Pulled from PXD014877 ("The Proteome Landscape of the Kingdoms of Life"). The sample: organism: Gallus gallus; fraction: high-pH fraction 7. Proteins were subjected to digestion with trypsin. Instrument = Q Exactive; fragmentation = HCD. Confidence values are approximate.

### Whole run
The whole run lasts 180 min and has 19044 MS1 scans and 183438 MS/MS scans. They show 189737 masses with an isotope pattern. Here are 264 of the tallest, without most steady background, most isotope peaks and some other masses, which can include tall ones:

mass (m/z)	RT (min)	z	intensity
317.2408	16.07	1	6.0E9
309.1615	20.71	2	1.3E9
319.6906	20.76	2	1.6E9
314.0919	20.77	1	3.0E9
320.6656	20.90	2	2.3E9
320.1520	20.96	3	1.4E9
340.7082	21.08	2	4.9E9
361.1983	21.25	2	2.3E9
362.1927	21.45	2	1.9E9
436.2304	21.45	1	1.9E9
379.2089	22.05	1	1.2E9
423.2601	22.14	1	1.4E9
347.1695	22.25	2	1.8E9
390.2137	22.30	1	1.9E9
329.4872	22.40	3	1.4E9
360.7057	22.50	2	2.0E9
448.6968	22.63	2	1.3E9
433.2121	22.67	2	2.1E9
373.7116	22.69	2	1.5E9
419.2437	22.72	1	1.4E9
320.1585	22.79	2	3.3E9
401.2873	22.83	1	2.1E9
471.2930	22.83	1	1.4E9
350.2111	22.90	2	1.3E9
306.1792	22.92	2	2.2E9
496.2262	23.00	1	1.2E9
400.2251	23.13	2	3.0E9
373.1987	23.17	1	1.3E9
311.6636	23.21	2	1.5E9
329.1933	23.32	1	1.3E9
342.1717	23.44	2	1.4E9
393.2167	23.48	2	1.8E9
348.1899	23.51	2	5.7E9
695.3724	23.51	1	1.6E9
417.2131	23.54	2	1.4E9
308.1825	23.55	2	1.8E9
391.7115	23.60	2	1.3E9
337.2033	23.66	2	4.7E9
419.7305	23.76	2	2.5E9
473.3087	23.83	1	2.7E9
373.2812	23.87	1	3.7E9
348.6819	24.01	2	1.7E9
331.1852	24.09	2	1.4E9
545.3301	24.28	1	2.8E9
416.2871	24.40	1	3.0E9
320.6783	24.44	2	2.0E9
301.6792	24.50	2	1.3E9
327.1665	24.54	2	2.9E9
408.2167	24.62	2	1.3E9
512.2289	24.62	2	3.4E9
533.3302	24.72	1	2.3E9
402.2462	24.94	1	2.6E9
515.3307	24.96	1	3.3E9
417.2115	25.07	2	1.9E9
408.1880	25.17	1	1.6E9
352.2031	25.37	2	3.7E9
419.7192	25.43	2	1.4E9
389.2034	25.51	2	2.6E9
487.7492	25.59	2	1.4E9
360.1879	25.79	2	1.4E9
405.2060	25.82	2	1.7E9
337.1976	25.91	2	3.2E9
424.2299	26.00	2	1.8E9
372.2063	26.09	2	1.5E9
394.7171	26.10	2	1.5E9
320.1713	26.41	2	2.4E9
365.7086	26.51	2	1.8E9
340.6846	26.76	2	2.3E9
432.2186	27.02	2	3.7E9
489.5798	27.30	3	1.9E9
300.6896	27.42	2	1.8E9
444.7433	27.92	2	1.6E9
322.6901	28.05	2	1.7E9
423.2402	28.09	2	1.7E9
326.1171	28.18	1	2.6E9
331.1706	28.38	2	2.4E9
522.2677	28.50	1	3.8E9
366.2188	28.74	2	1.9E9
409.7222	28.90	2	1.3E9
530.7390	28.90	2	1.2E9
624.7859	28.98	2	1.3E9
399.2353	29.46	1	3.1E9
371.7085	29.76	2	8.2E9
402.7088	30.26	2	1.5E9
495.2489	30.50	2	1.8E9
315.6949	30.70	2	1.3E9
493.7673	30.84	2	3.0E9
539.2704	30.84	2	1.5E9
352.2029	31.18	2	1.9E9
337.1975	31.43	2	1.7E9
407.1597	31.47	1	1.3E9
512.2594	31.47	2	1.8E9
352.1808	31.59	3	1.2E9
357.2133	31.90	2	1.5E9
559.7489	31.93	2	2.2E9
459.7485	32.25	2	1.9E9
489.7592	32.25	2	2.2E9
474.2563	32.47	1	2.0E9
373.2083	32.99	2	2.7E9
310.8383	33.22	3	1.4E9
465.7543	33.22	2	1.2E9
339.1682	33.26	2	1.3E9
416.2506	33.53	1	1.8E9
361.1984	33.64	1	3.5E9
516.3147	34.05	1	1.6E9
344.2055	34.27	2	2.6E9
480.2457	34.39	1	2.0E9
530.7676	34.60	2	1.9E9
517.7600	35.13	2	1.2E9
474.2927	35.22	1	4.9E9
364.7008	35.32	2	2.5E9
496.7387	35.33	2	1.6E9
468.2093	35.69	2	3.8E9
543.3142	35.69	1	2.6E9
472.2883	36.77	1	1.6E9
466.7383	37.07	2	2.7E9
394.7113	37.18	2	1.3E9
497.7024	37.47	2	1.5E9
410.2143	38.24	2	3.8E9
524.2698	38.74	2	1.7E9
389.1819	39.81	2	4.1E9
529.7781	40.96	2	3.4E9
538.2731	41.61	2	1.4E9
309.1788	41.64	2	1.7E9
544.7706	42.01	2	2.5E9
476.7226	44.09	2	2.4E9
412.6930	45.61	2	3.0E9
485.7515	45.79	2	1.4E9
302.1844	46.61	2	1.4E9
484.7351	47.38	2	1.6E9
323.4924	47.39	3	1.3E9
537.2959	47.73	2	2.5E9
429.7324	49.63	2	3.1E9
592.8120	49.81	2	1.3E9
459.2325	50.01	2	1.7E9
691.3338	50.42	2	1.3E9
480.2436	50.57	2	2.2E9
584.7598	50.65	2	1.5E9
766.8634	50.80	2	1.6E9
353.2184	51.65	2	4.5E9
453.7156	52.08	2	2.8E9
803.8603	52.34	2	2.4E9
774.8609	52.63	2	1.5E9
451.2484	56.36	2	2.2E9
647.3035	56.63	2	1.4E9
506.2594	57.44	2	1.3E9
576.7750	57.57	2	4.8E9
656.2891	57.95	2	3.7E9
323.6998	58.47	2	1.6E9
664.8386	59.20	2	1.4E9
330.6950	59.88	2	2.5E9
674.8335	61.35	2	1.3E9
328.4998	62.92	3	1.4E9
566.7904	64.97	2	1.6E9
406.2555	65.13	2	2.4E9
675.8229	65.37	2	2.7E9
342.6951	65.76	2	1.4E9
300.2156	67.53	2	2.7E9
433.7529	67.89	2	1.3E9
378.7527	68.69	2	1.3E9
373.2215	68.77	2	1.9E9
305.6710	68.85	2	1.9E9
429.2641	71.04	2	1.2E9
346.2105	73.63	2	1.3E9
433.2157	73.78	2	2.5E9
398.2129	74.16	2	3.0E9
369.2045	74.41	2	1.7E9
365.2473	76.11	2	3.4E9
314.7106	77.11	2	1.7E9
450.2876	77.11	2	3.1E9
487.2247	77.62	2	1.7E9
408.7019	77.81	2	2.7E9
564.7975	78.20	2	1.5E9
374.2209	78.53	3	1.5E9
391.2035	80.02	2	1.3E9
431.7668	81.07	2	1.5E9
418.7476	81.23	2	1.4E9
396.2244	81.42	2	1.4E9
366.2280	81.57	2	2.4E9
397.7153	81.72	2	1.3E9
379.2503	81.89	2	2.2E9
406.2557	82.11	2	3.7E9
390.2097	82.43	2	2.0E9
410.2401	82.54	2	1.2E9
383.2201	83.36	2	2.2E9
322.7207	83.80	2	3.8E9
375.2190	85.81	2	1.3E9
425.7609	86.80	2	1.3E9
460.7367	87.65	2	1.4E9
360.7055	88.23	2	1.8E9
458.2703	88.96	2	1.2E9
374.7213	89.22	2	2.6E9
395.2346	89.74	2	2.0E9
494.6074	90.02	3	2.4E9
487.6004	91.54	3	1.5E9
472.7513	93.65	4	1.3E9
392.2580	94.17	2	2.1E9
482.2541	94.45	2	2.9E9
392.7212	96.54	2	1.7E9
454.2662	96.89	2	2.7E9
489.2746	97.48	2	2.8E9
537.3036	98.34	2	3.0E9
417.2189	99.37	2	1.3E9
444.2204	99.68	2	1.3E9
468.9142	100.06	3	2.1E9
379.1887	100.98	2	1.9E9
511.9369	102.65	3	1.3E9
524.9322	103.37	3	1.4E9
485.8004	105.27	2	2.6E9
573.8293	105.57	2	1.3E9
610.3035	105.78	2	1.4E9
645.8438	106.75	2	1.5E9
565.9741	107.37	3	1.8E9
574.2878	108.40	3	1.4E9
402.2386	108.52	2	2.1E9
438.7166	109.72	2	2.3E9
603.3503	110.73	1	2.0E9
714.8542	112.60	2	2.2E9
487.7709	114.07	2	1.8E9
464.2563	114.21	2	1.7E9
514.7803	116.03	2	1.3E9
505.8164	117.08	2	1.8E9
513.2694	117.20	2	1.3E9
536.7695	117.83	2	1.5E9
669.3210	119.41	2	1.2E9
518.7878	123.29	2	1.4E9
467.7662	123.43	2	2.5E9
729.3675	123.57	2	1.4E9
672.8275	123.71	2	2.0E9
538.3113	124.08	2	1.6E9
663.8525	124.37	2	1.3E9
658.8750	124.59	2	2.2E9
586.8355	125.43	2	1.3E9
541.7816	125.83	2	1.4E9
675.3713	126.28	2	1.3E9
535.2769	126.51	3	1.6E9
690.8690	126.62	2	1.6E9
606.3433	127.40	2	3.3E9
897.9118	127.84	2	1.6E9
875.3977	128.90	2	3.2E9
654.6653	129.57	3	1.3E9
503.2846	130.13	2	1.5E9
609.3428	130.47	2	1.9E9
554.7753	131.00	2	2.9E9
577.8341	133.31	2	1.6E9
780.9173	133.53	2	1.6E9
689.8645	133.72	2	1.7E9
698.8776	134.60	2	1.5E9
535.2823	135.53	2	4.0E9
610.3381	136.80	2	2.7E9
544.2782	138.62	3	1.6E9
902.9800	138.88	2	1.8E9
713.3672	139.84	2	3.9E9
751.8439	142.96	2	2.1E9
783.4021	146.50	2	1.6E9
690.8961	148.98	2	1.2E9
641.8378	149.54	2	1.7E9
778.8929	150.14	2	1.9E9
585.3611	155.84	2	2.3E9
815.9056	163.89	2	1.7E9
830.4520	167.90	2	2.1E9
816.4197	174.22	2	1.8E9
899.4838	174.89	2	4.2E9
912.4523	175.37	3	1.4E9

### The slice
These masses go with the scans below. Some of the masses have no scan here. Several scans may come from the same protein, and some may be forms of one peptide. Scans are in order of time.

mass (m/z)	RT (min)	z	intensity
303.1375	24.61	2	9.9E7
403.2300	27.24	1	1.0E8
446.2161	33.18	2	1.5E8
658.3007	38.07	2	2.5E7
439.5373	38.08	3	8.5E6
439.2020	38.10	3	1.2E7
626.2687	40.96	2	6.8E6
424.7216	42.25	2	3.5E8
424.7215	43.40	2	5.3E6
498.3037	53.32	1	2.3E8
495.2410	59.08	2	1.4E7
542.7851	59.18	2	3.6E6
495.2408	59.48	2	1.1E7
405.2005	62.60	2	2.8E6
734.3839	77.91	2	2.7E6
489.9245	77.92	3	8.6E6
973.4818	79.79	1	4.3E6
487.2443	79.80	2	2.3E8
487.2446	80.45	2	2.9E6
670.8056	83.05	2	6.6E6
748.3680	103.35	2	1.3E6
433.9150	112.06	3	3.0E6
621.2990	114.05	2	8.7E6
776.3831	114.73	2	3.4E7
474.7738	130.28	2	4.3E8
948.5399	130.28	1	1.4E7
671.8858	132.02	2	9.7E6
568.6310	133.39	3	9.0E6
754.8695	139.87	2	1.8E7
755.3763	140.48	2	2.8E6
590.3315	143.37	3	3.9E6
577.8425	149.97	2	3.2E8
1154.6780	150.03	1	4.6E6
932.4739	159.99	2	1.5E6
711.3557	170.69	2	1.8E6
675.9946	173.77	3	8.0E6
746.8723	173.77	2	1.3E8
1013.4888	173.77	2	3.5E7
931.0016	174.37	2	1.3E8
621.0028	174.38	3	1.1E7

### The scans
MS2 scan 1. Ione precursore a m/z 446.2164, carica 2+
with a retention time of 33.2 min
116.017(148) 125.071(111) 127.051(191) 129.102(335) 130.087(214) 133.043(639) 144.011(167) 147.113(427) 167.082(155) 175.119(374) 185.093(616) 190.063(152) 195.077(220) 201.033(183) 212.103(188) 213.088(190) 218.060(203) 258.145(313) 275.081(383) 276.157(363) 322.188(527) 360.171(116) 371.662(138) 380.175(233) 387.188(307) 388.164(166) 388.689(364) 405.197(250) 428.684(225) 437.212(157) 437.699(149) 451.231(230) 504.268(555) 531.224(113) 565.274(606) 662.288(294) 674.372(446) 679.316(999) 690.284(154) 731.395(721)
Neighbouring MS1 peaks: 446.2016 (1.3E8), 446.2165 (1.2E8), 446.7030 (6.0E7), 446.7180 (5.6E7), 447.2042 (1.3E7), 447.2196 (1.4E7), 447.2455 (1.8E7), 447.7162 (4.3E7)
Rank 1: C[Carbamidomethyl]GGLVEEK - firm
Peak annotations: 147.113 = y1, 276.157 = y2, 405.197 = y3, 504.268 = y4, 674.372 = y6, 731.395 = y7, 218.060 = b2, 275.081 = b3, 388.164 = b4, 129.102 = y1-H2O, 130.087 = y1-NH3, 258.145 = y2-H2O, 387.188 = y3-H2O, 133.043 = a1, 190.063 = a2, 360.171 = a4, 437.212 = parent-H2O^2, 437.699 = parent-NH3^2

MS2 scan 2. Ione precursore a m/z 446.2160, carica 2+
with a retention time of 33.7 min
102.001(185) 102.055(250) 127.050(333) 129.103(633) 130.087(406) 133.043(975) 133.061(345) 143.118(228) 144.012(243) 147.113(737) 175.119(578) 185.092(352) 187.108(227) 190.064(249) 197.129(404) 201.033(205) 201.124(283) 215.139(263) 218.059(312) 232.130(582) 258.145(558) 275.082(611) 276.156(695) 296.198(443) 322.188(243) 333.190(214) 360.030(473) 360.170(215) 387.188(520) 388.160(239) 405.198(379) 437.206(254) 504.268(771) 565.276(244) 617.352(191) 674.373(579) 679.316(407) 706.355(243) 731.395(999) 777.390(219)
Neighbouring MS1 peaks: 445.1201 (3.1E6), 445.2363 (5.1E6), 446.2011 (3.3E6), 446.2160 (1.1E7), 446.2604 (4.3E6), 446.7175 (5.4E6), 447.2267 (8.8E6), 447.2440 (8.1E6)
The same precursor as scan 1. Recurring here: scan 1's b2, b3, y1, y2, y3, y4, y6 and y7.
Rank 1: C[Carbamidomethyl]GGLVEEK - firm
Peak annotations: 147.113 = y1, 276.156 = y2, 405.198 = y3, 504.268 = y4, 617.352 = y5, 674.373 = y6, 731.395 = y7, 218.059 = b2, 275.082 = b3, 129.103 = y1-H2O, 130.087 = y1-NH3, 258.145 = y2-H2O, 387.188 = y3-H2O, 133.043 = a1, 190.064 = a2, 437.206 = parent-H2O^2, 102.055 = imm. E

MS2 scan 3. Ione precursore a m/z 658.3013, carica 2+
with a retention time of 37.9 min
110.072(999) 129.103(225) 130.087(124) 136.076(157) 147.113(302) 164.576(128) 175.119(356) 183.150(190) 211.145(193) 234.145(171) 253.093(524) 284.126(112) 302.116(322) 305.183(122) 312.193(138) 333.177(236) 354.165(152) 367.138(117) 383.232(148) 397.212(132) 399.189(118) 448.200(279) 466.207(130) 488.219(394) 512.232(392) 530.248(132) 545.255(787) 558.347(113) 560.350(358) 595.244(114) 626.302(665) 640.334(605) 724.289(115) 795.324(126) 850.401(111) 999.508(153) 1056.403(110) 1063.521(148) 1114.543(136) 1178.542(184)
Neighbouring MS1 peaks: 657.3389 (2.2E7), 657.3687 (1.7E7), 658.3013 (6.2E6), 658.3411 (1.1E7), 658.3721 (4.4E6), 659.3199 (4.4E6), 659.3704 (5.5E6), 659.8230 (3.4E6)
Rank 1: HDNVEEAM[Oxidation]NLK - firm
Peak annotations: 147.113 = y1, 850.401 = y7, 1063.521 = y9, 1178.542 = y10, 253.093 = b2, 367.138 = b3, 466.207 = b4, 595.244 = b5, 724.289 = b6, 795.324 = b7, 1056.403 = b9, 129.103 = y1-H2O, 130.087 = y1-NH3, 999.508 = y9-CH4SO, 1114.543 = y10-CH4SO, 448.200 = b4-H2O, 626.302 = parent-CH4SO^2, 110.072 = imm. H

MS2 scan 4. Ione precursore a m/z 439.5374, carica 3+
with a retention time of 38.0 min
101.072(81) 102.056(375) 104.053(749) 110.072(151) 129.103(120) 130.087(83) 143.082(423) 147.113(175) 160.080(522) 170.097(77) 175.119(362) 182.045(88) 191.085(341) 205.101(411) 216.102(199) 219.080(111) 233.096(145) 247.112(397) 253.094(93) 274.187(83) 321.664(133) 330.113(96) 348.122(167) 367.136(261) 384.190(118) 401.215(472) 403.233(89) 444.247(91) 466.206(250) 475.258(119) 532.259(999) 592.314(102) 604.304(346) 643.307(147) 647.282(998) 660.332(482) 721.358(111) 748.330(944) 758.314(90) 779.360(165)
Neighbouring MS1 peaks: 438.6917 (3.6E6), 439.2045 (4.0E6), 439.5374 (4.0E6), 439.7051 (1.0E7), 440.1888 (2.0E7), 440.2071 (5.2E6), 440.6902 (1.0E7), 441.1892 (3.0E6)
Rank 1: HDNVEEAM[Oxidation]NLK isolated at M+1 - firm
Peak annotations: 147.113 = y1, 592.314 = y5, 721.358 = y6, 532.259 = y9^2, 253.094 = b2, 367.136 = b3, 466.206 = b4, 129.103 = y1-H2O, 130.087 = y1-NH3, 330.113 = internal EAM[Oxidation]-H2O, 348.122 = internal EAM[Oxidation], 102.056 = imm. E, 104.053 = imm. M, 110.072 = imm. H

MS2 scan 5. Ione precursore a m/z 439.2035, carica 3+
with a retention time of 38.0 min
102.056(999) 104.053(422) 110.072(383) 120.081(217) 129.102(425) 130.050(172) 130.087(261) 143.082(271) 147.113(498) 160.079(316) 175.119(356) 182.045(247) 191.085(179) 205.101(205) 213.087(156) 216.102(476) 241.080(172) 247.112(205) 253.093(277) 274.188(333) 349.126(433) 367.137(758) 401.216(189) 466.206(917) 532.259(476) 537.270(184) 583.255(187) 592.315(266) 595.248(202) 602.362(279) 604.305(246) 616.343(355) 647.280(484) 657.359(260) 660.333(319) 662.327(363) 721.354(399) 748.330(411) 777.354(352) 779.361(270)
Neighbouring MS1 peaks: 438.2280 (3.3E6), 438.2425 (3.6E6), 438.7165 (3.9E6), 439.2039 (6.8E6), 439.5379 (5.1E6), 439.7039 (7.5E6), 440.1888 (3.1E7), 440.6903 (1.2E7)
The same neutral mass as scan 3, in a different charge state and at about the same time. Shared peaks include that scan's b2, b3, b4, b5 and y1.
Rank 1: HDNVEEAM[Oxidation]NLK - firm
Peak annotations: 147.113 = y1, 592.315 = y5, 721.354 = y6, 532.259 = y9^2, 253.093 = b2, 367.137 = b3, 466.206 = b4, 595.248 = b5, 129.102 = y1-H2O, 130.087 = y1-NH3, 657.359 = y6-CH4SO, 349.126 = b3-H2O, 102.056 = imm. E, 104.053 = imm. M, 110.072 = imm. H

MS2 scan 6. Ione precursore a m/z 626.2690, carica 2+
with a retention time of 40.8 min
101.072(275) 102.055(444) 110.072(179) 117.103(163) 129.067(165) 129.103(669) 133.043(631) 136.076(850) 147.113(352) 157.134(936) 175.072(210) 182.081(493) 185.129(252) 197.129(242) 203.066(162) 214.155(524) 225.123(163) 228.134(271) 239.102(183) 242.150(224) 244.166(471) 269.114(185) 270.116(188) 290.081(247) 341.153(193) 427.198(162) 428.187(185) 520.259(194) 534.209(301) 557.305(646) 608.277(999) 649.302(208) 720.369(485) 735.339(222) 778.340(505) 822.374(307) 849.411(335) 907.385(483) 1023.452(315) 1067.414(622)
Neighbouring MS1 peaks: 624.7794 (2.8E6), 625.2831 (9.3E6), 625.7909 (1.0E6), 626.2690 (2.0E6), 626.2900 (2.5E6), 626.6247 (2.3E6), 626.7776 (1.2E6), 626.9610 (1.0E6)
Rank 1: ALC[Carbamidomethyl]EEENMQK - firm
Peak annotations: 147.113 = y1, 520.259 = y4, 649.302 = y5, 778.340 = y6, 907.385 = y7, 1067.414 = y8, 534.209 = y8^2, 185.129 = b2, 129.103 = y1-H2O, 157.134 = a2, 101.072 = imm. Q, 102.055 = imm. E, 133.043 = imm. C(cam)

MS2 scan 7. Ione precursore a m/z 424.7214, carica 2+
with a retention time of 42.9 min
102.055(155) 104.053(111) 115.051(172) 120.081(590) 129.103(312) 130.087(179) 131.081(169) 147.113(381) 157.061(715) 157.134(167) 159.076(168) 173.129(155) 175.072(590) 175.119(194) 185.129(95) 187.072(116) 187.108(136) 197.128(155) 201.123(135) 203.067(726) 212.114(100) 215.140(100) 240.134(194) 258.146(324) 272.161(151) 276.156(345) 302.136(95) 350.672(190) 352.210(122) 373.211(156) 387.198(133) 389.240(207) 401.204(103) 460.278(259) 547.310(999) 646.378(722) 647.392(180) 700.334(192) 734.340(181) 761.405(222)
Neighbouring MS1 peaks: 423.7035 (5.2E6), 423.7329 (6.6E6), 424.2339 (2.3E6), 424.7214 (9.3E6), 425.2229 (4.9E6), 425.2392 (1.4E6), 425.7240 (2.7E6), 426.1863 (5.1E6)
Rank 1: SDVSALEK - tentative; else SDVSAIEK - tentative
The sequence fits with Ile and with Leu.
Peak annotations for the first candidate: 147.113 = y1, 276.156 = y2, 389.240 = y3, 460.278 = y4, 547.310 = y5, 646.378 = y6, 761.405 = y7, 203.067 = b2, 302.136 = b3, 129.103 = y1-H2O, 130.087 = y1-NH3, 258.146 = y2-H2O, 175.072 = a2, 131.081 = internal SA-CO, 157.134 = internal AL-CO, 159.076 = internal SA, 185.129 = internal AL, 187.108 = internal VS, 272.161 = internal SAL, 401.204 = internal SALE, 102.055 = imm. E

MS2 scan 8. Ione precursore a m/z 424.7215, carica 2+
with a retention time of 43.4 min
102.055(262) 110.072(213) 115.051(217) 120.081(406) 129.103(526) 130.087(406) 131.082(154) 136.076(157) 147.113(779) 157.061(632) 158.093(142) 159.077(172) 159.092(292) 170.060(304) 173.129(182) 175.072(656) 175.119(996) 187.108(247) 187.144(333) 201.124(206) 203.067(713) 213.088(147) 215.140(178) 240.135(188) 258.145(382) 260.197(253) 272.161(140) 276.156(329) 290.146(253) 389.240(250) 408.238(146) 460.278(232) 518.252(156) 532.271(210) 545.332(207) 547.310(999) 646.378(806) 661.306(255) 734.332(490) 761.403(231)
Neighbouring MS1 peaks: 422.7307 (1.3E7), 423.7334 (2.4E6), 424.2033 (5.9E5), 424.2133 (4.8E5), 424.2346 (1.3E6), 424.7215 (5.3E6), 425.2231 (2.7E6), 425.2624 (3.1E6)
Rank 1: SDVSALEK - tentative; else SDVSAIEK - tentative
The sequence fits with Ile and with Leu.
Peak annotations for the first candidate: 147.113 = y1, 276.156 = y2, 389.240 = y3, 460.278 = y4, 547.310 = y5, 646.378 = y6, 761.403 = y7, 203.067 = b2, 129.103 = y1-H2O, 130.087 = y1-NH3, 258.145 = y2-H2O, 175.072 = a2, 131.082 = internal SA-CO, 159.077 = internal SA, 187.108 = internal VS, 272.161 = internal SAL, 102.055 = imm. E

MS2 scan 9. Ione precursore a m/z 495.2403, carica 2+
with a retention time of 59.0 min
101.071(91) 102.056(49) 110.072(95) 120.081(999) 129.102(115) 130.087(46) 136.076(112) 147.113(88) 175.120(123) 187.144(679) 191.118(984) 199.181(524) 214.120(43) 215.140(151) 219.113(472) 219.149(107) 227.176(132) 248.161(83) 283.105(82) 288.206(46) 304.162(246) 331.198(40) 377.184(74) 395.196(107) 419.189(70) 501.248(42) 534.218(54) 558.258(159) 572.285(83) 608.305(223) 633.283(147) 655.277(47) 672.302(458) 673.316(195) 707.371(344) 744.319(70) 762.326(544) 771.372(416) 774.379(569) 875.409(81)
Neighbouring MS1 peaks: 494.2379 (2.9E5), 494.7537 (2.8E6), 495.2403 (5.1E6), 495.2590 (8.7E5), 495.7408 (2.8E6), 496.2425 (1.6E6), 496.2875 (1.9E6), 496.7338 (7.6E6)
Rank 1: AFVNYM[Oxidation]TK - firm
Peak annotations: 147.113 = y1, 248.161 = y2, 395.196 = y3, 558.258 = y4, 672.302 = y5, 771.372 = y6, 219.113 = b2, 129.102 = y1-H2O, 130.087 = y1-NH3, 331.198 = y3-CH4SO, 377.184 = y3-H2O, 608.305 = y5-CH4SO, 655.277 = y5-NH3, 707.371 = y6-CH4SO, 191.118 = a2, 214.120 = internal VN, 120.081 = imm. F, 136.076 = imm. Y

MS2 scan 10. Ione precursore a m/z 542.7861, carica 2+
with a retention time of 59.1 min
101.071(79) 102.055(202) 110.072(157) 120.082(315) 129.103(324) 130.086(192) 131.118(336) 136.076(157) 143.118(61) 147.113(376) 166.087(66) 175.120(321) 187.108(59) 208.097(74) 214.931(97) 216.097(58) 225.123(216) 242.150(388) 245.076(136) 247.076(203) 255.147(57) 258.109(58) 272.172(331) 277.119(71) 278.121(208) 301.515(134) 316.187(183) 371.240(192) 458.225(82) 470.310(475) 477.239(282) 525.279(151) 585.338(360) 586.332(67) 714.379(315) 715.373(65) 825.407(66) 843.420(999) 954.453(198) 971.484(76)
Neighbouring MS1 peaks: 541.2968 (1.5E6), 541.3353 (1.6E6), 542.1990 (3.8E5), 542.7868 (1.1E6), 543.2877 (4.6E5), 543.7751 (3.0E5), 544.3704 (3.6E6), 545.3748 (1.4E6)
Rank 1: IQEEN[Deamidated]VVPR - firm
Peak annotations: 175.120 = y1, 272.172 = y2, 371.240 = y3, 470.310 = y4, 585.338 = y5, 714.379 = y6, 843.420 = y7, 971.484 = y8, 242.150 = b2, 255.147 = y2-NH3, 825.407 = y7-H2O, 954.453 = y8-NH3, 477.239 = y8-H2O^2, 225.123 = b2-NH3, 245.076 = internal EN[Deamidated], 258.109 = internal QE, 101.071 = imm. Q, 102.055 = imm. E

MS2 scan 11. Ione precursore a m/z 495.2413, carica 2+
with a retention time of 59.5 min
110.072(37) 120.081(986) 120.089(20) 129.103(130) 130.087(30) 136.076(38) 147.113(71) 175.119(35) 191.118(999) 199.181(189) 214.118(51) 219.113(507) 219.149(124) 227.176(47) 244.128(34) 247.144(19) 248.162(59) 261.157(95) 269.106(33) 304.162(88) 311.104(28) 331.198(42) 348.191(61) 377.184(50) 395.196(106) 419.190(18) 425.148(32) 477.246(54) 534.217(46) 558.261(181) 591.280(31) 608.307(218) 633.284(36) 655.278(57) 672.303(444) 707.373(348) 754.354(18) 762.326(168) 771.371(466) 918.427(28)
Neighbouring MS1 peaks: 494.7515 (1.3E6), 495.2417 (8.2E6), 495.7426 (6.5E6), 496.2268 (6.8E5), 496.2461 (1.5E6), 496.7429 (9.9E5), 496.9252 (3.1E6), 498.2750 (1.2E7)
Same precursor as scan 9. Shared peaks include that scan's b2, y1, y2, y3, y4, y5 and y6.
Rank 1: AFVNYM[Oxidation]TK - firm
Peak annotations: 147.113 = y1, 248.162 = y2, 395.196 = y3, 558.261 = y4, 672.303 = y5, 771.371 = y6, 219.113 = b2, 129.103 = y1-H2O, 130.087 = y1-NH3, 331.198 = y3-CH4SO, 377.184 = y3-H2O, 608.307 = y5-CH4SO, 655.278 = y5-NH3, 707.373 = y6-CH4SO, 191.118 = a2, 214.118 = internal VN, 219.149 = internal FV-CO, 247.144 = internal FV, 311.104 = internal YM[Oxidation], 425.148 = internal NYM[Oxidation], 120.081 = imm. F, 136.076 = imm. Y

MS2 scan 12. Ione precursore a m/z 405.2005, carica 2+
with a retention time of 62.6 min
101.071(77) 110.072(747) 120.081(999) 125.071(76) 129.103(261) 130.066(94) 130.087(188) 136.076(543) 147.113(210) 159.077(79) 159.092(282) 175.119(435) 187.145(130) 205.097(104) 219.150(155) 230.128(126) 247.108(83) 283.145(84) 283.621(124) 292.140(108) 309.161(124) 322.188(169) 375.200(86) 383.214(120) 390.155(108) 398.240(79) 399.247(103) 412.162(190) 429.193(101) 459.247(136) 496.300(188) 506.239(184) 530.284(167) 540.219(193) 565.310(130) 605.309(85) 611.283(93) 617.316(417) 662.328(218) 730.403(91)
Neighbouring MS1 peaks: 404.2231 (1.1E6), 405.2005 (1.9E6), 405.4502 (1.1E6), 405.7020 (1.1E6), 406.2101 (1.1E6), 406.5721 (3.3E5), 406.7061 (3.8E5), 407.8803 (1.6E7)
Rank 1: FGVMAER - firm
Peak annotations: 175.119 = y1, 375.200 = y3, 605.309 = y5, 662.328 = y6, 205.097 = b2, 506.239 = b5, 120.081 = imm. F

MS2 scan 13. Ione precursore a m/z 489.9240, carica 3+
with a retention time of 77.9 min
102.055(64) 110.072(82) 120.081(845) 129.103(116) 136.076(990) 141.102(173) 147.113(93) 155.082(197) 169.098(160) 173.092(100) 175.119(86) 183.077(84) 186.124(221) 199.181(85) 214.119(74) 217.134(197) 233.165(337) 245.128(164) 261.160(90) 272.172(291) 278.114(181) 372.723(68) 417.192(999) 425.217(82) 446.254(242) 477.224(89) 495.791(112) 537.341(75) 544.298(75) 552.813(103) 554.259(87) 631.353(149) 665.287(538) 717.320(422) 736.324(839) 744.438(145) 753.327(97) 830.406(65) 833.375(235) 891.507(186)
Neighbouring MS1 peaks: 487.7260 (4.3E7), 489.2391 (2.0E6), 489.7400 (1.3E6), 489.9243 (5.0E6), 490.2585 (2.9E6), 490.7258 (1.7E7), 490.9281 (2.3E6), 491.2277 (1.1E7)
Rank 1: EAYNVFLK[Carbamidomethyl]NQGK - fair
Peak annotations: 147.113 = y1, 631.353 = y5, 744.438 = y6, 372.723 = y6^2, 891.507 = y7, 446.254 = y7^2, 495.791 = y8^2, 552.813 = y9^2, 129.103 = y1-H2O, 186.124 = y2-H2O, 544.298 = y9-NH3^2, 183.077 = b2-H2O, 102.055 = a1, 173.092 = a2, 120.081 = imm. F, 136.076 = imm. Y

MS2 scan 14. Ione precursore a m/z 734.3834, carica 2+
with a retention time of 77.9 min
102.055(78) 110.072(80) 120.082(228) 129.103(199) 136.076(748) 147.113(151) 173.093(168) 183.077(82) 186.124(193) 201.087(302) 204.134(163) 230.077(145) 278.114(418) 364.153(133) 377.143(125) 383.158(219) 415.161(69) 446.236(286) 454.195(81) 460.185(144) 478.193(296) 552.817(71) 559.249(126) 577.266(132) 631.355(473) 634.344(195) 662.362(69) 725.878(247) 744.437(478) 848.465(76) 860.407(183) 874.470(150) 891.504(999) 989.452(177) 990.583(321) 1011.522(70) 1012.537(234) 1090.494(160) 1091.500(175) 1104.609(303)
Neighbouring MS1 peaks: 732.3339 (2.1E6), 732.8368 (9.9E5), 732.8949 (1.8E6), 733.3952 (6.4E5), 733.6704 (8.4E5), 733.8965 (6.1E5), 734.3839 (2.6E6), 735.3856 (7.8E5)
Rank 1: EAYNVFLK[Carbamidomethyl]NQGK - good
Peak annotations: 147.113 = y1, 204.134 = y2, 446.236 = y4, 631.355 = y5, 744.437 = y6, 891.504 = y7, 990.583 = y8, 1104.609 = y9, 552.817 = y9^2, 634.344 = y10^2, 201.087 = b2, 364.153 = b3, 478.193 = b4, 577.266 = b5, 129.103 = y1-H2O, 186.124 = y2-H2O, 874.470 = y7-NH3, 183.077 = b2-H2O, 460.185 = b4-H2O, 559.249 = b5-H2O, 102.055 = a1, 173.093 = a2, 725.878 = parent-NH3^2, 278.114 = internal YN, 120.082 = imm. F, 136.076 = imm. Y

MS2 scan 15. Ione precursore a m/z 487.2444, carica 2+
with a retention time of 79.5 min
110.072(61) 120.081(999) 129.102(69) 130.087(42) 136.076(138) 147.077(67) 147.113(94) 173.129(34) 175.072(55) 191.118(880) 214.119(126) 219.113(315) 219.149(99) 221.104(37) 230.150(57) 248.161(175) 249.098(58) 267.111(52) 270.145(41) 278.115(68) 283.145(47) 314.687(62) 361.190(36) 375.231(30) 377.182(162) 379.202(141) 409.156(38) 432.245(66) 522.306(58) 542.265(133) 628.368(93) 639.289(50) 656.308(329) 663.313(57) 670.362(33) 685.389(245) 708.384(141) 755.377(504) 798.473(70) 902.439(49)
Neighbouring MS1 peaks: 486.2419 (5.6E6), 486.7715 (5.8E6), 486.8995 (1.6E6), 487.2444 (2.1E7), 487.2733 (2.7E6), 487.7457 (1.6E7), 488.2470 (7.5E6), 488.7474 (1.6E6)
Relative to scan 9, this peptide measures about 15.99 Da lighter. The peaks in common include that scan's b2, y1 and y2. Moved by the same mass: scan 9's y3 to 379.202, y4 to 542.265, y5 to 656.308, y6 to 755.377.
Rank 1: AFVNYMTK - firm
Peak annotations: 147.113 = y1, 248.161 = y2, 379.202 = y3, 542.265 = y4, 656.308 = y5, 755.377 = y6, 902.439 = y7, 219.113 = b2, 129.102 = y1-H2O, 130.087 = y1-NH3, 230.150 = y2-H2O, 361.190 = y3-H2O, 191.118 = a2, 214.119 = internal VN, 278.115 = internal NY, 377.182 = internal VNY, 409.156 = internal NYM, 120.081 = imm. F, 136.076 = imm. Y

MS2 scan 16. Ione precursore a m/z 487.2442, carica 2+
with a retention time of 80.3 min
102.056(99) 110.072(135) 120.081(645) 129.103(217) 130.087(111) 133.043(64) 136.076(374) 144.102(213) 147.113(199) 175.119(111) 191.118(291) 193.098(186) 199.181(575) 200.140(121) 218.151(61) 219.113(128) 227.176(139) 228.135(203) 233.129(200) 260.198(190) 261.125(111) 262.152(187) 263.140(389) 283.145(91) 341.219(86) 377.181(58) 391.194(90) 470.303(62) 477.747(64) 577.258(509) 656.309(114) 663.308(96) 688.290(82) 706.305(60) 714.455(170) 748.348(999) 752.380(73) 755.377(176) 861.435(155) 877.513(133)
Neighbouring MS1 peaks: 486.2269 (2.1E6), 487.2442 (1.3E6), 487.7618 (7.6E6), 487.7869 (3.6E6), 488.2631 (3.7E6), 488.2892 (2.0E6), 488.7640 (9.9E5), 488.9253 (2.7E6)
Same precursor as scan 15. The peaks in common include scan 15's b2, y1, y5 and y6.
Rank 1: AFVNYMTK - good
Peak annotations: 147.113 = y1, 656.309 = y5, 755.377 = y6, 219.113 = b2, 129.103 = y1-H2O, 130.087 = y1-NH3, 191.118 = a2, 377.181 = internal VNY, 120.081 = imm. F, 136.076 = imm. Y

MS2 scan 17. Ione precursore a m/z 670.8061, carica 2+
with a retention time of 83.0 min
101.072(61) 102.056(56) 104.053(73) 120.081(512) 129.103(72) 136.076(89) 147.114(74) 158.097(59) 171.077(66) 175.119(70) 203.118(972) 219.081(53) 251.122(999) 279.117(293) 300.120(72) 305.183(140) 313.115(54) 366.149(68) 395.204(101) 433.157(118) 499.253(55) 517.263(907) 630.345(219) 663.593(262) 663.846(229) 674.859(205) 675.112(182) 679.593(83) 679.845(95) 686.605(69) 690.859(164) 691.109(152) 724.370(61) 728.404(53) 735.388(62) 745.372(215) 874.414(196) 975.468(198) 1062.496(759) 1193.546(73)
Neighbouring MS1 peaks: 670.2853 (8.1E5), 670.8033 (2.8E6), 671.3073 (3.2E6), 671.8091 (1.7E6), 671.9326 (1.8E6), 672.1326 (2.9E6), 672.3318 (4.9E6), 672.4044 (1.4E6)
Rank 1: FMSTEDIPDSAK - firm
Peak annotations: 147.114 = y1, 305.183 = y3, 517.263 = y5, 630.345 = y6, 745.372 = y7, 874.414 = y8, 975.468 = y9, 1062.496 = y10, 1193.546 = y11, 279.117 = b2, 366.149 = b3, 129.103 = y1-H2O, 499.253 = y5-H2O, 251.122 = a2, 219.081 = internal MS, 300.120 = internal PDS, 433.157 = internal STED, 102.056 = imm. E, 104.053 = imm. M, 120.081 = imm. F

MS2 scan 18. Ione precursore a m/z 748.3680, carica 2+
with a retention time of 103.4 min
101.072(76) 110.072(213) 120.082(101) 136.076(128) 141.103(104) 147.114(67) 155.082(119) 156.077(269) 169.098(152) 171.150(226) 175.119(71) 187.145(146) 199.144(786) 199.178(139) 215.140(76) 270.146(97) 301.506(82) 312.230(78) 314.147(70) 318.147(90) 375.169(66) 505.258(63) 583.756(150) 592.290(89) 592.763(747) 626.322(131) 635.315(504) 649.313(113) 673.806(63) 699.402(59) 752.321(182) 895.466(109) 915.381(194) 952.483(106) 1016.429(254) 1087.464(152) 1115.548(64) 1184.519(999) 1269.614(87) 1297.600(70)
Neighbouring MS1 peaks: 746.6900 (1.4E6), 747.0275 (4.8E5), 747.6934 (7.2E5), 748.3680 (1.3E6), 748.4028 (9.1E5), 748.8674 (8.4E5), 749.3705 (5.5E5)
Rank 1: VVIPATYC[Carbamidomethyl]SGIC[Carbamidomethyl]R - good
Peak annotations: 175.119 = y1, 505.258 = y4, 592.290 = y5, 752.321 = y6, 915.381 = y7, 1016.429 = y8, 1087.464 = y9, 1184.519 = y10, 592.763 = y10^2, 1297.600 = y11, 649.313 = y11^2, 199.144 = b2, 312.230 = b3, 583.756 = y10-H2O^2, 171.150 = a2, 141.103 = internal PA-CO, 169.098 = internal PA, 270.146 = internal PAT, 136.076 = imm. Y

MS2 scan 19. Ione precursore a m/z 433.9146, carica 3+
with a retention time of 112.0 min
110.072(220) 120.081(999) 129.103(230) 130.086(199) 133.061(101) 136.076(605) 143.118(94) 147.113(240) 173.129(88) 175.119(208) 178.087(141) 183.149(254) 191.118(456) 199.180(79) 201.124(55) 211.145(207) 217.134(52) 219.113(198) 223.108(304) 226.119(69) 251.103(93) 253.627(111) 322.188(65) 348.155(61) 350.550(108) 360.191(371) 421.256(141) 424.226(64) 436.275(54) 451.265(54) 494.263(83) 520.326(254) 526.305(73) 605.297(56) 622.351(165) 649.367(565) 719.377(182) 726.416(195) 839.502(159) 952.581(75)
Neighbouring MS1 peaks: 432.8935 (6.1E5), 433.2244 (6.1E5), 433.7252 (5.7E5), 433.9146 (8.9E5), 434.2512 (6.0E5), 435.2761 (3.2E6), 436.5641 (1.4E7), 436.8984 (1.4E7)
Rank 1: YSPLITVHLEK - firm
Peak annotations: 147.113 = y1, 526.305 = y4, 726.416 = y6, 839.502 = y7, 952.581 = y8, 350.550 = y9^3, 251.103 = b2, 348.155 = b3, 129.103 = y1-H2O, 130.086 = y1-NH3, 223.108 = a2, 451.265 = internal ITVH, 110.072 = imm. H, 136.076 = imm. Y

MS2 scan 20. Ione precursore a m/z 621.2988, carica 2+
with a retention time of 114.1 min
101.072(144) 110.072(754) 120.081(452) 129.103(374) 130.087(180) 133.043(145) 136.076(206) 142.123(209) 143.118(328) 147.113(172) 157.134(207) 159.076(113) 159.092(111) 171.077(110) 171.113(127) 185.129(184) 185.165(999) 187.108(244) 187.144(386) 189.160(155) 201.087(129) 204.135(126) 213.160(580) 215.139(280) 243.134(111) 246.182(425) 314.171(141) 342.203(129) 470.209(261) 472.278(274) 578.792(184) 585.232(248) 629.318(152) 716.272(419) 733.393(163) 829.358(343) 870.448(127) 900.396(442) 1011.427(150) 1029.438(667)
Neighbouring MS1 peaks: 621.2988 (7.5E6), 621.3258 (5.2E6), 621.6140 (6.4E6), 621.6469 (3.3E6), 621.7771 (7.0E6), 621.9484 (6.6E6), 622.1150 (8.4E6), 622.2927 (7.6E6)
Rank 1: VLEALMDC[Carbamidomethyl]YK - firm
Peak annotations: 147.113 = y1, 470.209 = y3, 585.232 = y4, 716.272 = y5, 829.358 = y6, 900.396 = y7, 1029.438 = y8, 213.160 = b2, 342.203 = b3, 129.103 = y1-H2O, 130.087 = y1-NH3, 1011.427 = y8-H2O, 185.165 = a2, 157.134 = internal AL-CO, 185.129 = internal AL, 201.087 = internal EA, 215.139 = internal LE-CO, 243.134 = internal LE, 314.171 = internal LEA, 133.043 = imm. C(cam), 136.076 = imm. Y

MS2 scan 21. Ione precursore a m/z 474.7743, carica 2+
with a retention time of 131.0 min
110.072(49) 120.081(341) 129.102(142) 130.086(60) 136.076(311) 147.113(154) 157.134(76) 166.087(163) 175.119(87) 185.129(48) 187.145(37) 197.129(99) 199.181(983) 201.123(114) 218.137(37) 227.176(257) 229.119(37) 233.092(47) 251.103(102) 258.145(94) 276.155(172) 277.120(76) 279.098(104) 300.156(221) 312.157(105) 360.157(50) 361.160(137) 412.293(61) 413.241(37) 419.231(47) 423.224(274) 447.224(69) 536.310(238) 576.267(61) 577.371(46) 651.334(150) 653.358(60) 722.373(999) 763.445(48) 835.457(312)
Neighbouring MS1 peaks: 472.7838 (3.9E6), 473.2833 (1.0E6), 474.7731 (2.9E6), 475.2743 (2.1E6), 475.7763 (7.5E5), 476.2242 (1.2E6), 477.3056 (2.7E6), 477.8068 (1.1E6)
Rank 1: LLADIFEK - firm
Peak annotations: 147.113 = y1, 276.155 = y2, 423.224 = y3, 536.310 = y4, 651.334 = y5, 722.373 = y6, 835.457 = y7, 227.176 = b2, 413.241 = b4, 129.102 = y1-H2O, 130.086 = y1-NH3, 258.145 = y2-H2O, 199.181 = a2, 157.134 = internal LA-CO, 185.129 = internal LA, 201.123 = internal DI-CO, 229.119 = internal DI, 277.120 = internal FE, 300.156 = internal LAD, 447.224 = internal ADIF, 120.081 = imm. F

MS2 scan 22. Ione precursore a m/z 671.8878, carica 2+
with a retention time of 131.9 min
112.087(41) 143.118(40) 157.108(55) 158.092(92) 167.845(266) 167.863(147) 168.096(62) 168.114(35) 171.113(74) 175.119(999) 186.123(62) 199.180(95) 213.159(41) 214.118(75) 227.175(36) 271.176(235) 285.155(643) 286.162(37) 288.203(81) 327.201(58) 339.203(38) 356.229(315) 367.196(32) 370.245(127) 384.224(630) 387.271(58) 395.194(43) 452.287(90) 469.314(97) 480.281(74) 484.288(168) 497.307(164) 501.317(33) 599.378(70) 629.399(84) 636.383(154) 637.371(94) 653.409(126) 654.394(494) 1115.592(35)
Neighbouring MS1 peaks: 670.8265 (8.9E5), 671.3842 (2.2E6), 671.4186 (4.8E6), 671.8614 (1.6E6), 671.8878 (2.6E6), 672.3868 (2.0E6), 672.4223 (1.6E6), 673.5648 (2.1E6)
Rank 1: not identified

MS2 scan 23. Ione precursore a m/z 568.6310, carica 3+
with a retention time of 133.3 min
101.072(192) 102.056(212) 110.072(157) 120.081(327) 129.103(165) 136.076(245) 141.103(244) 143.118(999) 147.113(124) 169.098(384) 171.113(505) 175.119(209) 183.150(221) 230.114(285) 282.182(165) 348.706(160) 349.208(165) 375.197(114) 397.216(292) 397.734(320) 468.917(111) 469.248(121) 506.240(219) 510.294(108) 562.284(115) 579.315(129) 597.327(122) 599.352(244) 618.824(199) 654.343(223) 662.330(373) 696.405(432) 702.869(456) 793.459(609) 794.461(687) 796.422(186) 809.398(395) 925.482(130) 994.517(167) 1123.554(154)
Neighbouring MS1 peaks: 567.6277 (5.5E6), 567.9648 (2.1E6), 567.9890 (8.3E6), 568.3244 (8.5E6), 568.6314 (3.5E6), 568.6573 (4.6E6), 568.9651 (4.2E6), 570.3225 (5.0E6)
Against scan 12, the neutral mass is about 894.48 Da heavier. Recurring here: that scan's y1, y3 and y6.
Rank 1: GLEPALEK[Carbamidomethyl]FGVMAER - fair
Peak annotations: 175.119 = y1, 375.197 = y3, 506.240 = y4, 662.330 = y6, 809.398 = y7, 994.517 = y8, 1123.554 = y9, 562.284 = y9^2, 618.824 = y10^2, 654.343 = y11^2, 702.869 = y12^2, 468.917 = y12^3, 171.113 = b2, 143.118 = a2, 141.103 = internal PA-CO, 169.098 = internal PA, 282.182 = internal PAL, 102.056 = imm. E, 120.081 = imm. F, 469.248 = y12^3 M+1

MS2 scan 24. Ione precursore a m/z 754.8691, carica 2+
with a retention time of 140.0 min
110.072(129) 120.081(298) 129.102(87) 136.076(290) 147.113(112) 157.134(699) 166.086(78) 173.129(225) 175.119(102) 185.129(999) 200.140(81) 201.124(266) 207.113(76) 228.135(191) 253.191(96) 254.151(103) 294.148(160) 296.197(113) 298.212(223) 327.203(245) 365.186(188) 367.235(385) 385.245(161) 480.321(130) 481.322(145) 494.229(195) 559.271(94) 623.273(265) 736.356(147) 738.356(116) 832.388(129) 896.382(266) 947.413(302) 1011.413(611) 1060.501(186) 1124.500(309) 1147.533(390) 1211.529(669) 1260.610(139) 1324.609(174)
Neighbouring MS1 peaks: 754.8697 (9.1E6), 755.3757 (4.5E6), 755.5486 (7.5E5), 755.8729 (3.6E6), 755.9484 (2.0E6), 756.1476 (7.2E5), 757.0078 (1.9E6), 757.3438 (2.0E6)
Rank 1: ALLSLDC[Carbamidomethyl]IEEAM[Oxidation]K - firm
Peak annotations: 147.113 = y1, 294.148 = y2, 365.186 = y3, 494.229 = y4, 623.273 = y5, 736.356 = y6, 896.382 = y7, 1011.413 = y8, 1124.500 = y9, 1211.529 = y10, 1324.609 = y11, 185.129 = b2, 298.212 = b3, 385.245 = b4, 129.102 = y1-H2O, 559.271 = y5-CH4SO, 832.388 = y7-CH4SO, 947.413 = y8-CH4SO, 1060.501 = y9-CH4SO, 1147.533 = y10-CH4SO, 1260.610 = y11-CH4SO, 367.235 = b4-H2O, 480.321 = b5-H2O, 157.134 = a2, 173.129 = internal LS-CO, 201.124 = internal LS

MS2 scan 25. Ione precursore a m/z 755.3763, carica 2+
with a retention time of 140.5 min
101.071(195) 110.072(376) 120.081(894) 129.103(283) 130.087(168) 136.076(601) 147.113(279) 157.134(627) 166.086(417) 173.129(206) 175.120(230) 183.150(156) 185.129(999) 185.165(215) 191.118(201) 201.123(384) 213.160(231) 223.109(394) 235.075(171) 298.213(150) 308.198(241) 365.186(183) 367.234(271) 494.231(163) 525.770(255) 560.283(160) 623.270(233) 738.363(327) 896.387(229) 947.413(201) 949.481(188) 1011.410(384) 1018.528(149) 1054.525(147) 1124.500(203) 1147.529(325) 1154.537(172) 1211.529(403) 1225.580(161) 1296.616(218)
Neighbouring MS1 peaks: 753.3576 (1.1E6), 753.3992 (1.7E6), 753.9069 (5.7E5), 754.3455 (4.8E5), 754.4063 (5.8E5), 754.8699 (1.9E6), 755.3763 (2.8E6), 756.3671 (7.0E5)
Rank 1: ALLSLDC[Carbamidomethyl]IEEAM[Oxidation]K isolated at M+1 - good
Peak annotations: 147.113 = y1, 365.186 = y3, 494.231 = y4, 623.270 = y5, 896.387 = y7, 1011.410 = y8, 1124.500 = y9, 1211.529 = y10, 185.129 = b2, 298.213 = b3, 129.103 = y1-H2O, 130.087 = y1-NH3, 947.413 = y8-CH4SO, 1147.529 = y10-CH4SO, 367.234 = b4-H2O, 157.134 = a2

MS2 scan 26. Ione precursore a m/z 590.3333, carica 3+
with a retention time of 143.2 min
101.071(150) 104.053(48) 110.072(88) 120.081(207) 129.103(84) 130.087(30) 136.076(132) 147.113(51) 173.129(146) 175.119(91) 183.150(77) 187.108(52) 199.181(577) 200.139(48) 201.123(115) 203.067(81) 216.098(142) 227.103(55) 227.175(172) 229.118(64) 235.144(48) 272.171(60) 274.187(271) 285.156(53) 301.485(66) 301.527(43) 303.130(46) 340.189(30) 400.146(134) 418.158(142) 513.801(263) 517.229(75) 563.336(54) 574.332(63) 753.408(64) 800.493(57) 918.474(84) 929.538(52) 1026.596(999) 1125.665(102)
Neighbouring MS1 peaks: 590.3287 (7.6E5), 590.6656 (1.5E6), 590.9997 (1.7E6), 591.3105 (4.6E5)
Rank 1: LLDSSQVPELIK[Carbamidomethyl]DVR - fair
Peak annotations: 175.119 = y1, 274.187 = y2, 574.332 = y4, 800.493 = y6, 929.538 = y7, 1026.596 = y8, 513.801 = y8^2, 1125.665 = y9, 563.336 = y9^2, 227.175 = b2, 199.181 = a2, 201.123 = internal LD-CO, 203.067 = internal DS, 216.098 = internal SQ, 227.103 = internal PE, 229.118 = internal LD, 303.130 = internal SSQ, 340.189 = internal PEL, 418.158 = internal DSSQ, 101.071 = imm. Q

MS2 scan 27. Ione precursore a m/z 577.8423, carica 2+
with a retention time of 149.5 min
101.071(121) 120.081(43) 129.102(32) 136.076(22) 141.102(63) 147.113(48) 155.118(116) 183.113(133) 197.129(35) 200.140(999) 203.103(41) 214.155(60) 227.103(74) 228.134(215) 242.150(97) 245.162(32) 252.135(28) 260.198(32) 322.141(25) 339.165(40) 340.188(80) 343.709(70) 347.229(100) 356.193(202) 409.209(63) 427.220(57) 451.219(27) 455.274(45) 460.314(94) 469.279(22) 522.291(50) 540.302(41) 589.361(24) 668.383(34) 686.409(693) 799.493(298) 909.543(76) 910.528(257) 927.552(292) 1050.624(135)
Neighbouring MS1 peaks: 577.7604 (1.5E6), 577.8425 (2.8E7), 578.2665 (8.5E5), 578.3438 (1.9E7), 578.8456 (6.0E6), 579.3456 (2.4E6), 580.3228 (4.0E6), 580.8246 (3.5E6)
Rank 1: NIQLPELSLK - firm
Peak annotations: 147.113 = y1, 260.198 = y2, 347.229 = y3, 460.314 = y4, 589.361 = y5, 686.409 = y6, 343.709 = y6^2, 799.493 = y7, 927.552 = y8, 228.134 = b2, 356.193 = b3, 469.279 = b4, 129.102 = y1-H2O, 909.543 = y8-H2O, 910.528 = y8-NH3, 455.274 = y8-H2O^2, 339.165 = b3-NH3, 200.140 = a2, 214.155 = internal IQ-CO, 227.103 = internal PE, 242.150 = internal IQ, 340.188 = internal LPE, 427.220 = internal PELS, 540.302 = internal PELSL, 101.071 = imm. Q

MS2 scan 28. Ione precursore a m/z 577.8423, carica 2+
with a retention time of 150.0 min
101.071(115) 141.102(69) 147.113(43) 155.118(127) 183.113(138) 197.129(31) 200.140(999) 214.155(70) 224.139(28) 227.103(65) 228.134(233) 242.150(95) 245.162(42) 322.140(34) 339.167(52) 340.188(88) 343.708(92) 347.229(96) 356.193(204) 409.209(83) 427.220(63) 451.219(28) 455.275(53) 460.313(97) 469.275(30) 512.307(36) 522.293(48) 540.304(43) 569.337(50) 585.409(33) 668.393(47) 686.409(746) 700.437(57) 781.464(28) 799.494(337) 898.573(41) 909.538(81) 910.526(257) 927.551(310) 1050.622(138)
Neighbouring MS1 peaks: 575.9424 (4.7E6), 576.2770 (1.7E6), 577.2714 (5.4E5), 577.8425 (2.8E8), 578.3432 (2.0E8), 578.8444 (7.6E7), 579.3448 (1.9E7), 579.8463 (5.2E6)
The same precursor as scan 27. Recurring here: that scan's b4, y1, y3, y4, y6, y6^2, y7 and y8.
Rank 1: NIQLPELSLK - firm
Peak annotations: 147.113 = y1, 347.229 = y3, 460.313 = y4, 686.409 = y6, 343.708 = y6^2, 799.494 = y7, 927.551 = y8, 228.134 = b2, 356.193 = b3, 469.275 = b4, 668.393 = y6-H2O, 909.538 = y8-H2O, 910.526 = y8-NH3, 455.275 = y8-H2O^2, 512.307 = y9-NH3^2, 339.167 = b3-NH3, 200.140 = a2, 214.155 = internal IQ-CO, 227.103 = internal PE, 242.150 = internal IQ, 340.188 = internal LPE, 427.220 = internal PELS, 540.304 = internal PELSL, 101.071 = imm. Q

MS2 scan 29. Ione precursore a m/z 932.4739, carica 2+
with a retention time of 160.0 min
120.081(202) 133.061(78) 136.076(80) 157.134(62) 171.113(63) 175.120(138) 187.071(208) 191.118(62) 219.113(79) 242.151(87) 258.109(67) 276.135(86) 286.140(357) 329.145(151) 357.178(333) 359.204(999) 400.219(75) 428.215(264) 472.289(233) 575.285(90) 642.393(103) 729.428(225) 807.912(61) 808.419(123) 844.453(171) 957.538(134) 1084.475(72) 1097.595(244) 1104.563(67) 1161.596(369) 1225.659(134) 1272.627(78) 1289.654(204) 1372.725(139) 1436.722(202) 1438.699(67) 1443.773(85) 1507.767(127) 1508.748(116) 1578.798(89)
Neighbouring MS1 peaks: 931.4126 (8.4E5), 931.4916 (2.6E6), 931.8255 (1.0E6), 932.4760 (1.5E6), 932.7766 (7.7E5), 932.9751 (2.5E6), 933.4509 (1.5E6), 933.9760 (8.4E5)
Rank 1: DAVAAFQGM[Oxidation]LDSGLLPSR - good
Peak annotations: 175.120 = y1, 359.204 = y3, 472.289 = y4, 642.393 = y6, 729.428 = y7, 844.453 = y8, 957.538 = y9, 1161.596 = y11, 1289.654 = y12, 1436.722 = y13, 1507.767 = y14, 1578.798 = y15, 187.071 = b2, 286.140 = b3, 357.178 = b4, 428.215 = b5, 575.285 = b6, 1097.595 = y11-CH4SO, 1225.659 = y12-CH4SO, 1272.627 = y12-NH3, 1372.725 = y13-CH4SO, 400.219 = a5, 171.113 = internal AV, 191.118 = internal AF-CO, 219.113 = internal AF, 242.151 = internal AVA, 276.135 = internal FQ, 120.081 = imm. F

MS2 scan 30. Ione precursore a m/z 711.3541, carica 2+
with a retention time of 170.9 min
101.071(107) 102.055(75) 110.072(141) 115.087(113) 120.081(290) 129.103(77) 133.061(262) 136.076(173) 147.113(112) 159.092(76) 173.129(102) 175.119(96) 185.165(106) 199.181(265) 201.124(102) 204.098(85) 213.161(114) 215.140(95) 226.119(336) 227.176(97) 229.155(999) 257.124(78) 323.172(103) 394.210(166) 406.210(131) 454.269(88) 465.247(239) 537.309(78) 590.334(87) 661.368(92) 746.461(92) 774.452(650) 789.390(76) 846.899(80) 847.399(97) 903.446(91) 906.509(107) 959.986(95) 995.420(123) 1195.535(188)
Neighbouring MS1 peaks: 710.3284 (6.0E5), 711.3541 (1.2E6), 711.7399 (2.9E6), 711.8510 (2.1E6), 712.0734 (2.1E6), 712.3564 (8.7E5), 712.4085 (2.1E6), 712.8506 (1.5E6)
Rank 1: LLSLDC[Carbamidomethyl]IEEAMK - fair
Peak annotations: 147.113 = y1, 995.420 = y8, 1195.535 = y10, 227.176 = b2, 129.103 = y1-H2O, 199.181 = a2, 102.055 = imm. E

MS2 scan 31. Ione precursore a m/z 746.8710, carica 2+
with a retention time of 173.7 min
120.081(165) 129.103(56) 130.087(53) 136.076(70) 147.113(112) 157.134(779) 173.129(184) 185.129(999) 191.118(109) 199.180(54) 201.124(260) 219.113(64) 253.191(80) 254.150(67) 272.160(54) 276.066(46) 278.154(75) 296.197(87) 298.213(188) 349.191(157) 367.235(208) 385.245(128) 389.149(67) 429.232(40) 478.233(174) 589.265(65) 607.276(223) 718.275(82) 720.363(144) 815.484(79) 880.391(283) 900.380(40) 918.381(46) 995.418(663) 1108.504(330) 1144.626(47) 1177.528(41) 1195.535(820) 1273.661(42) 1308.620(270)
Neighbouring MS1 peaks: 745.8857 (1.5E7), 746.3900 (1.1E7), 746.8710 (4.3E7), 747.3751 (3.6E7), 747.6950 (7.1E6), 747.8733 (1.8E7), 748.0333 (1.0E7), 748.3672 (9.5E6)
Relative to scan 24, the neutral mass is about 16.00 Da lighter. Shared peaks include scan 24's b2, b3, b4 and y1. Shifted by that mass: scan 24's y2 to 278.154, y3 to 349.191, y4 to 478.233, y5 to 607.276, y6 to 720.363.
Rank 1: ALLSLDC[Carbamidomethyl]IEEAMK - firm
Peak annotations: 147.113 = y1, 278.154 = y2, 349.191 = y3, 478.233 = y4, 607.276 = y5, 720.363 = y6, 880.391 = y7, 995.418 = y8, 1108.504 = y9, 1195.535 = y10, 1308.620 = y11, 185.129 = b2, 298.213 = b3, 385.245 = b4, 129.103 = y1-H2O, 130.087 = y1-NH3, 589.265 = y5-H2O, 1177.528 = y10-H2O, 367.235 = b4-H2O, 157.134 = a2, 173.129 = internal LS-CO, 201.124 = internal LS, 276.066 = internal DC[Carbamidomethyl], 389.149 = internal LDC[Carbamidomethyl], 429.232 = internal LSLD

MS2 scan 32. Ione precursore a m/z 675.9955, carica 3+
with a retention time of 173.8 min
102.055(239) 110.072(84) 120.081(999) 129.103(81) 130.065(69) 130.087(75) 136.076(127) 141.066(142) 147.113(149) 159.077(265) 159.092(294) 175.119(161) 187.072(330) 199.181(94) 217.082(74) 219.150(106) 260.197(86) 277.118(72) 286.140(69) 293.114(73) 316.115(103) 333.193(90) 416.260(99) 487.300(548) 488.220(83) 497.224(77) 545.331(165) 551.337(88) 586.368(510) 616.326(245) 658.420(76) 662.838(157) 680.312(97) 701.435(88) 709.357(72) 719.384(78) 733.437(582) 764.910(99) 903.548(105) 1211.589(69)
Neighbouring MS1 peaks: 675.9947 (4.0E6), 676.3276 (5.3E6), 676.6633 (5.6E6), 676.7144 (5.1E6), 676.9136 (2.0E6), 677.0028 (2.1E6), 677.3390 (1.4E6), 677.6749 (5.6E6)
Rank 1: ENNC[Carbamidomethyl]LFETDGLFVAQIR - good
Peak annotations: 175.119 = y1, 416.260 = y3, 487.300 = y4, 586.368 = y5, 733.437 = y6, 903.548 = y8, 616.326 = y11-NH3^2, 102.055 = a1, 217.082 = internal TD, 277.118 = internal FE, 286.140 = internal DGL, 120.081 = imm. F

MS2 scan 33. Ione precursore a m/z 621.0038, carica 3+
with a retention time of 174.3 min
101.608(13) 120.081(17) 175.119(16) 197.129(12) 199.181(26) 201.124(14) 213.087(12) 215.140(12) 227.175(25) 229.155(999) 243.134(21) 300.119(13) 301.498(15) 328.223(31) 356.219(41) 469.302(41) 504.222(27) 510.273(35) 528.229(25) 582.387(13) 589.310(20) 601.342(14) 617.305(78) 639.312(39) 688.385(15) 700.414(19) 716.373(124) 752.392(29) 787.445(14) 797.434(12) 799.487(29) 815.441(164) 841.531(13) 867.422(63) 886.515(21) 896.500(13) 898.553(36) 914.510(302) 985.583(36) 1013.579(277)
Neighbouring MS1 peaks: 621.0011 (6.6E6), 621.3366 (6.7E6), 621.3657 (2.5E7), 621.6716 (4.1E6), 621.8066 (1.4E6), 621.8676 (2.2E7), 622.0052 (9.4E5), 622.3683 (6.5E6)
Rank 1: LLELIPDSIDLETAYR - good
Peak annotations: 175.119 = y1, 510.273 = y4, 639.312 = y5, 752.392 = y6, 867.422 = y7, 227.175 = b2, 356.219 = b3, 469.302 = b4, 582.387 = b5, 199.181 = a2, 328.223 = a3

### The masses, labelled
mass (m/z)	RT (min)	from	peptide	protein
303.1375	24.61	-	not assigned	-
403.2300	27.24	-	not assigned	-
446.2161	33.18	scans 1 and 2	C[Carbamidomethyl]GGLVEEK	LRPPRC
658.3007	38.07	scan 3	HDNVEEAM[Oxidation]NLK	LRPPRC
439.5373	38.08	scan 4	HDNVEEAM[Oxidation]NLK isolated at M+1	LRPPRC
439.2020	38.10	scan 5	HDNVEEAM[Oxidation]NLK	LRPPRC
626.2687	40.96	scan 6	ALC[Carbamidomethyl]EEENMQK	LRPPRC
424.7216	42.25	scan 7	SDVSALEK (I or L uncertain)	LRPPRC
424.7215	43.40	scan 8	SDVSALEK (I or L uncertain)	LRPPRC
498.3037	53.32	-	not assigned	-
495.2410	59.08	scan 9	AFVNYM[Oxidation]TK	LRPPRC
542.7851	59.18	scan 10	IQEEN[Deamidated]VVPR	LRPPRC
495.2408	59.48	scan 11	AFVNYM[Oxidation]TK	LRPPRC
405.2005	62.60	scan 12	FGVMAER	LRPPRC
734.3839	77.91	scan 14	EAYNVFLK[Carbamidomethyl]NQGK	LRPPRC
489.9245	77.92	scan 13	EAYNVFLK[Carbamidomethyl]NQGK (uncertain)	LRPPRC, if the peptide is right
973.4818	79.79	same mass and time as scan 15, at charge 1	AFVNYMTK	LRPPRC
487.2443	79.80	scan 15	AFVNYMTK	LRPPRC
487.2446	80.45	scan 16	AFVNYMTK	LRPPRC
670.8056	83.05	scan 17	FMSTEDIPDSAK	LRPPRC
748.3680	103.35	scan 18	VVIPATYC[Carbamidomethyl]SGIC[Carbamidomethyl]R	LRPPRC
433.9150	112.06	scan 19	YSPLITVHLEK	LRPPRC
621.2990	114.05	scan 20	VLEALMDC[Carbamidomethyl]YK	LRPPRC
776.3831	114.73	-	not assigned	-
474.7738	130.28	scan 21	LLADIFEK	LRPPRC
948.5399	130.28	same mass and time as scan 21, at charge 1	LLADIFEK	LRPPRC
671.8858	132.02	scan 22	not assigned	-
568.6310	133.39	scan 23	GLEPALEK[Carbamidomethyl]FGVMAER (uncertain)	LRPPRC, if the peptide is right
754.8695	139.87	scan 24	ALLSLDC[Carbamidomethyl]IEEAM[Oxidation]K	LRPPRC
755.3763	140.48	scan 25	ALLSLDC[Carbamidomethyl]IEEAM[Oxidation]K isolated at M+1	LRPPRC
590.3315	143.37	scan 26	LLDSSQVPELIK[Carbamidomethyl]DVR (uncertain)	LRPPRC, if the peptide is right
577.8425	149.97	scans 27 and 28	NIQLPELSLK	LRPPRC
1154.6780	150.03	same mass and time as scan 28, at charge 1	NIQLPELSLK	LRPPRC
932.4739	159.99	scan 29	DAVAAFQGM[Oxidation]LDSGLLPSR	LRPPRC
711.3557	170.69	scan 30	LLSLDC[Carbamidomethyl]IEEAMK (uncertain)	LRPPRC, if the peptide is right
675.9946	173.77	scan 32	ENNC[Carbamidomethyl]LFETDGLFVAQIR	LRPPRC
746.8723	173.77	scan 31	ALLSLDC[Carbamidomethyl]IEEAMK	LRPPRC
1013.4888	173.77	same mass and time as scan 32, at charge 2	ENNC[Carbamidomethyl]LFETDGLFVAQIR	LRPPRC
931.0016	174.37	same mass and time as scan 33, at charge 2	LLELIPDSIDLETAYR	LRPPRC
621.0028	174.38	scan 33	LLELIPDSIDLETAYR	LRPPRC

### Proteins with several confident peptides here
- Scans 1, 2, 3, 4, 5, 6, 7, 8, 9, 10, 11, 12, 14, 15, 16, 17, 18, 19, 20, 21, 24, 25, 27, 28, 29, 31, 32 and 33: 18 peptides of Leucine rich pentatricopeptide repeat containing (LRPPRC, A0A8V0ZKH6). These scans cover residues 526-542, 646-658, 680-699, 721-730, 757-767, 857-867, 873-882, 1013-1021, 1027-1034, 1075-1086, 1100-1112, 1146-1163, 1261-1267, 1301-1308, 1310-1317, 1331-1346 and 1372-1381 of its 1418 residues. Scans 13, 23, 26 and 30 may belong here too.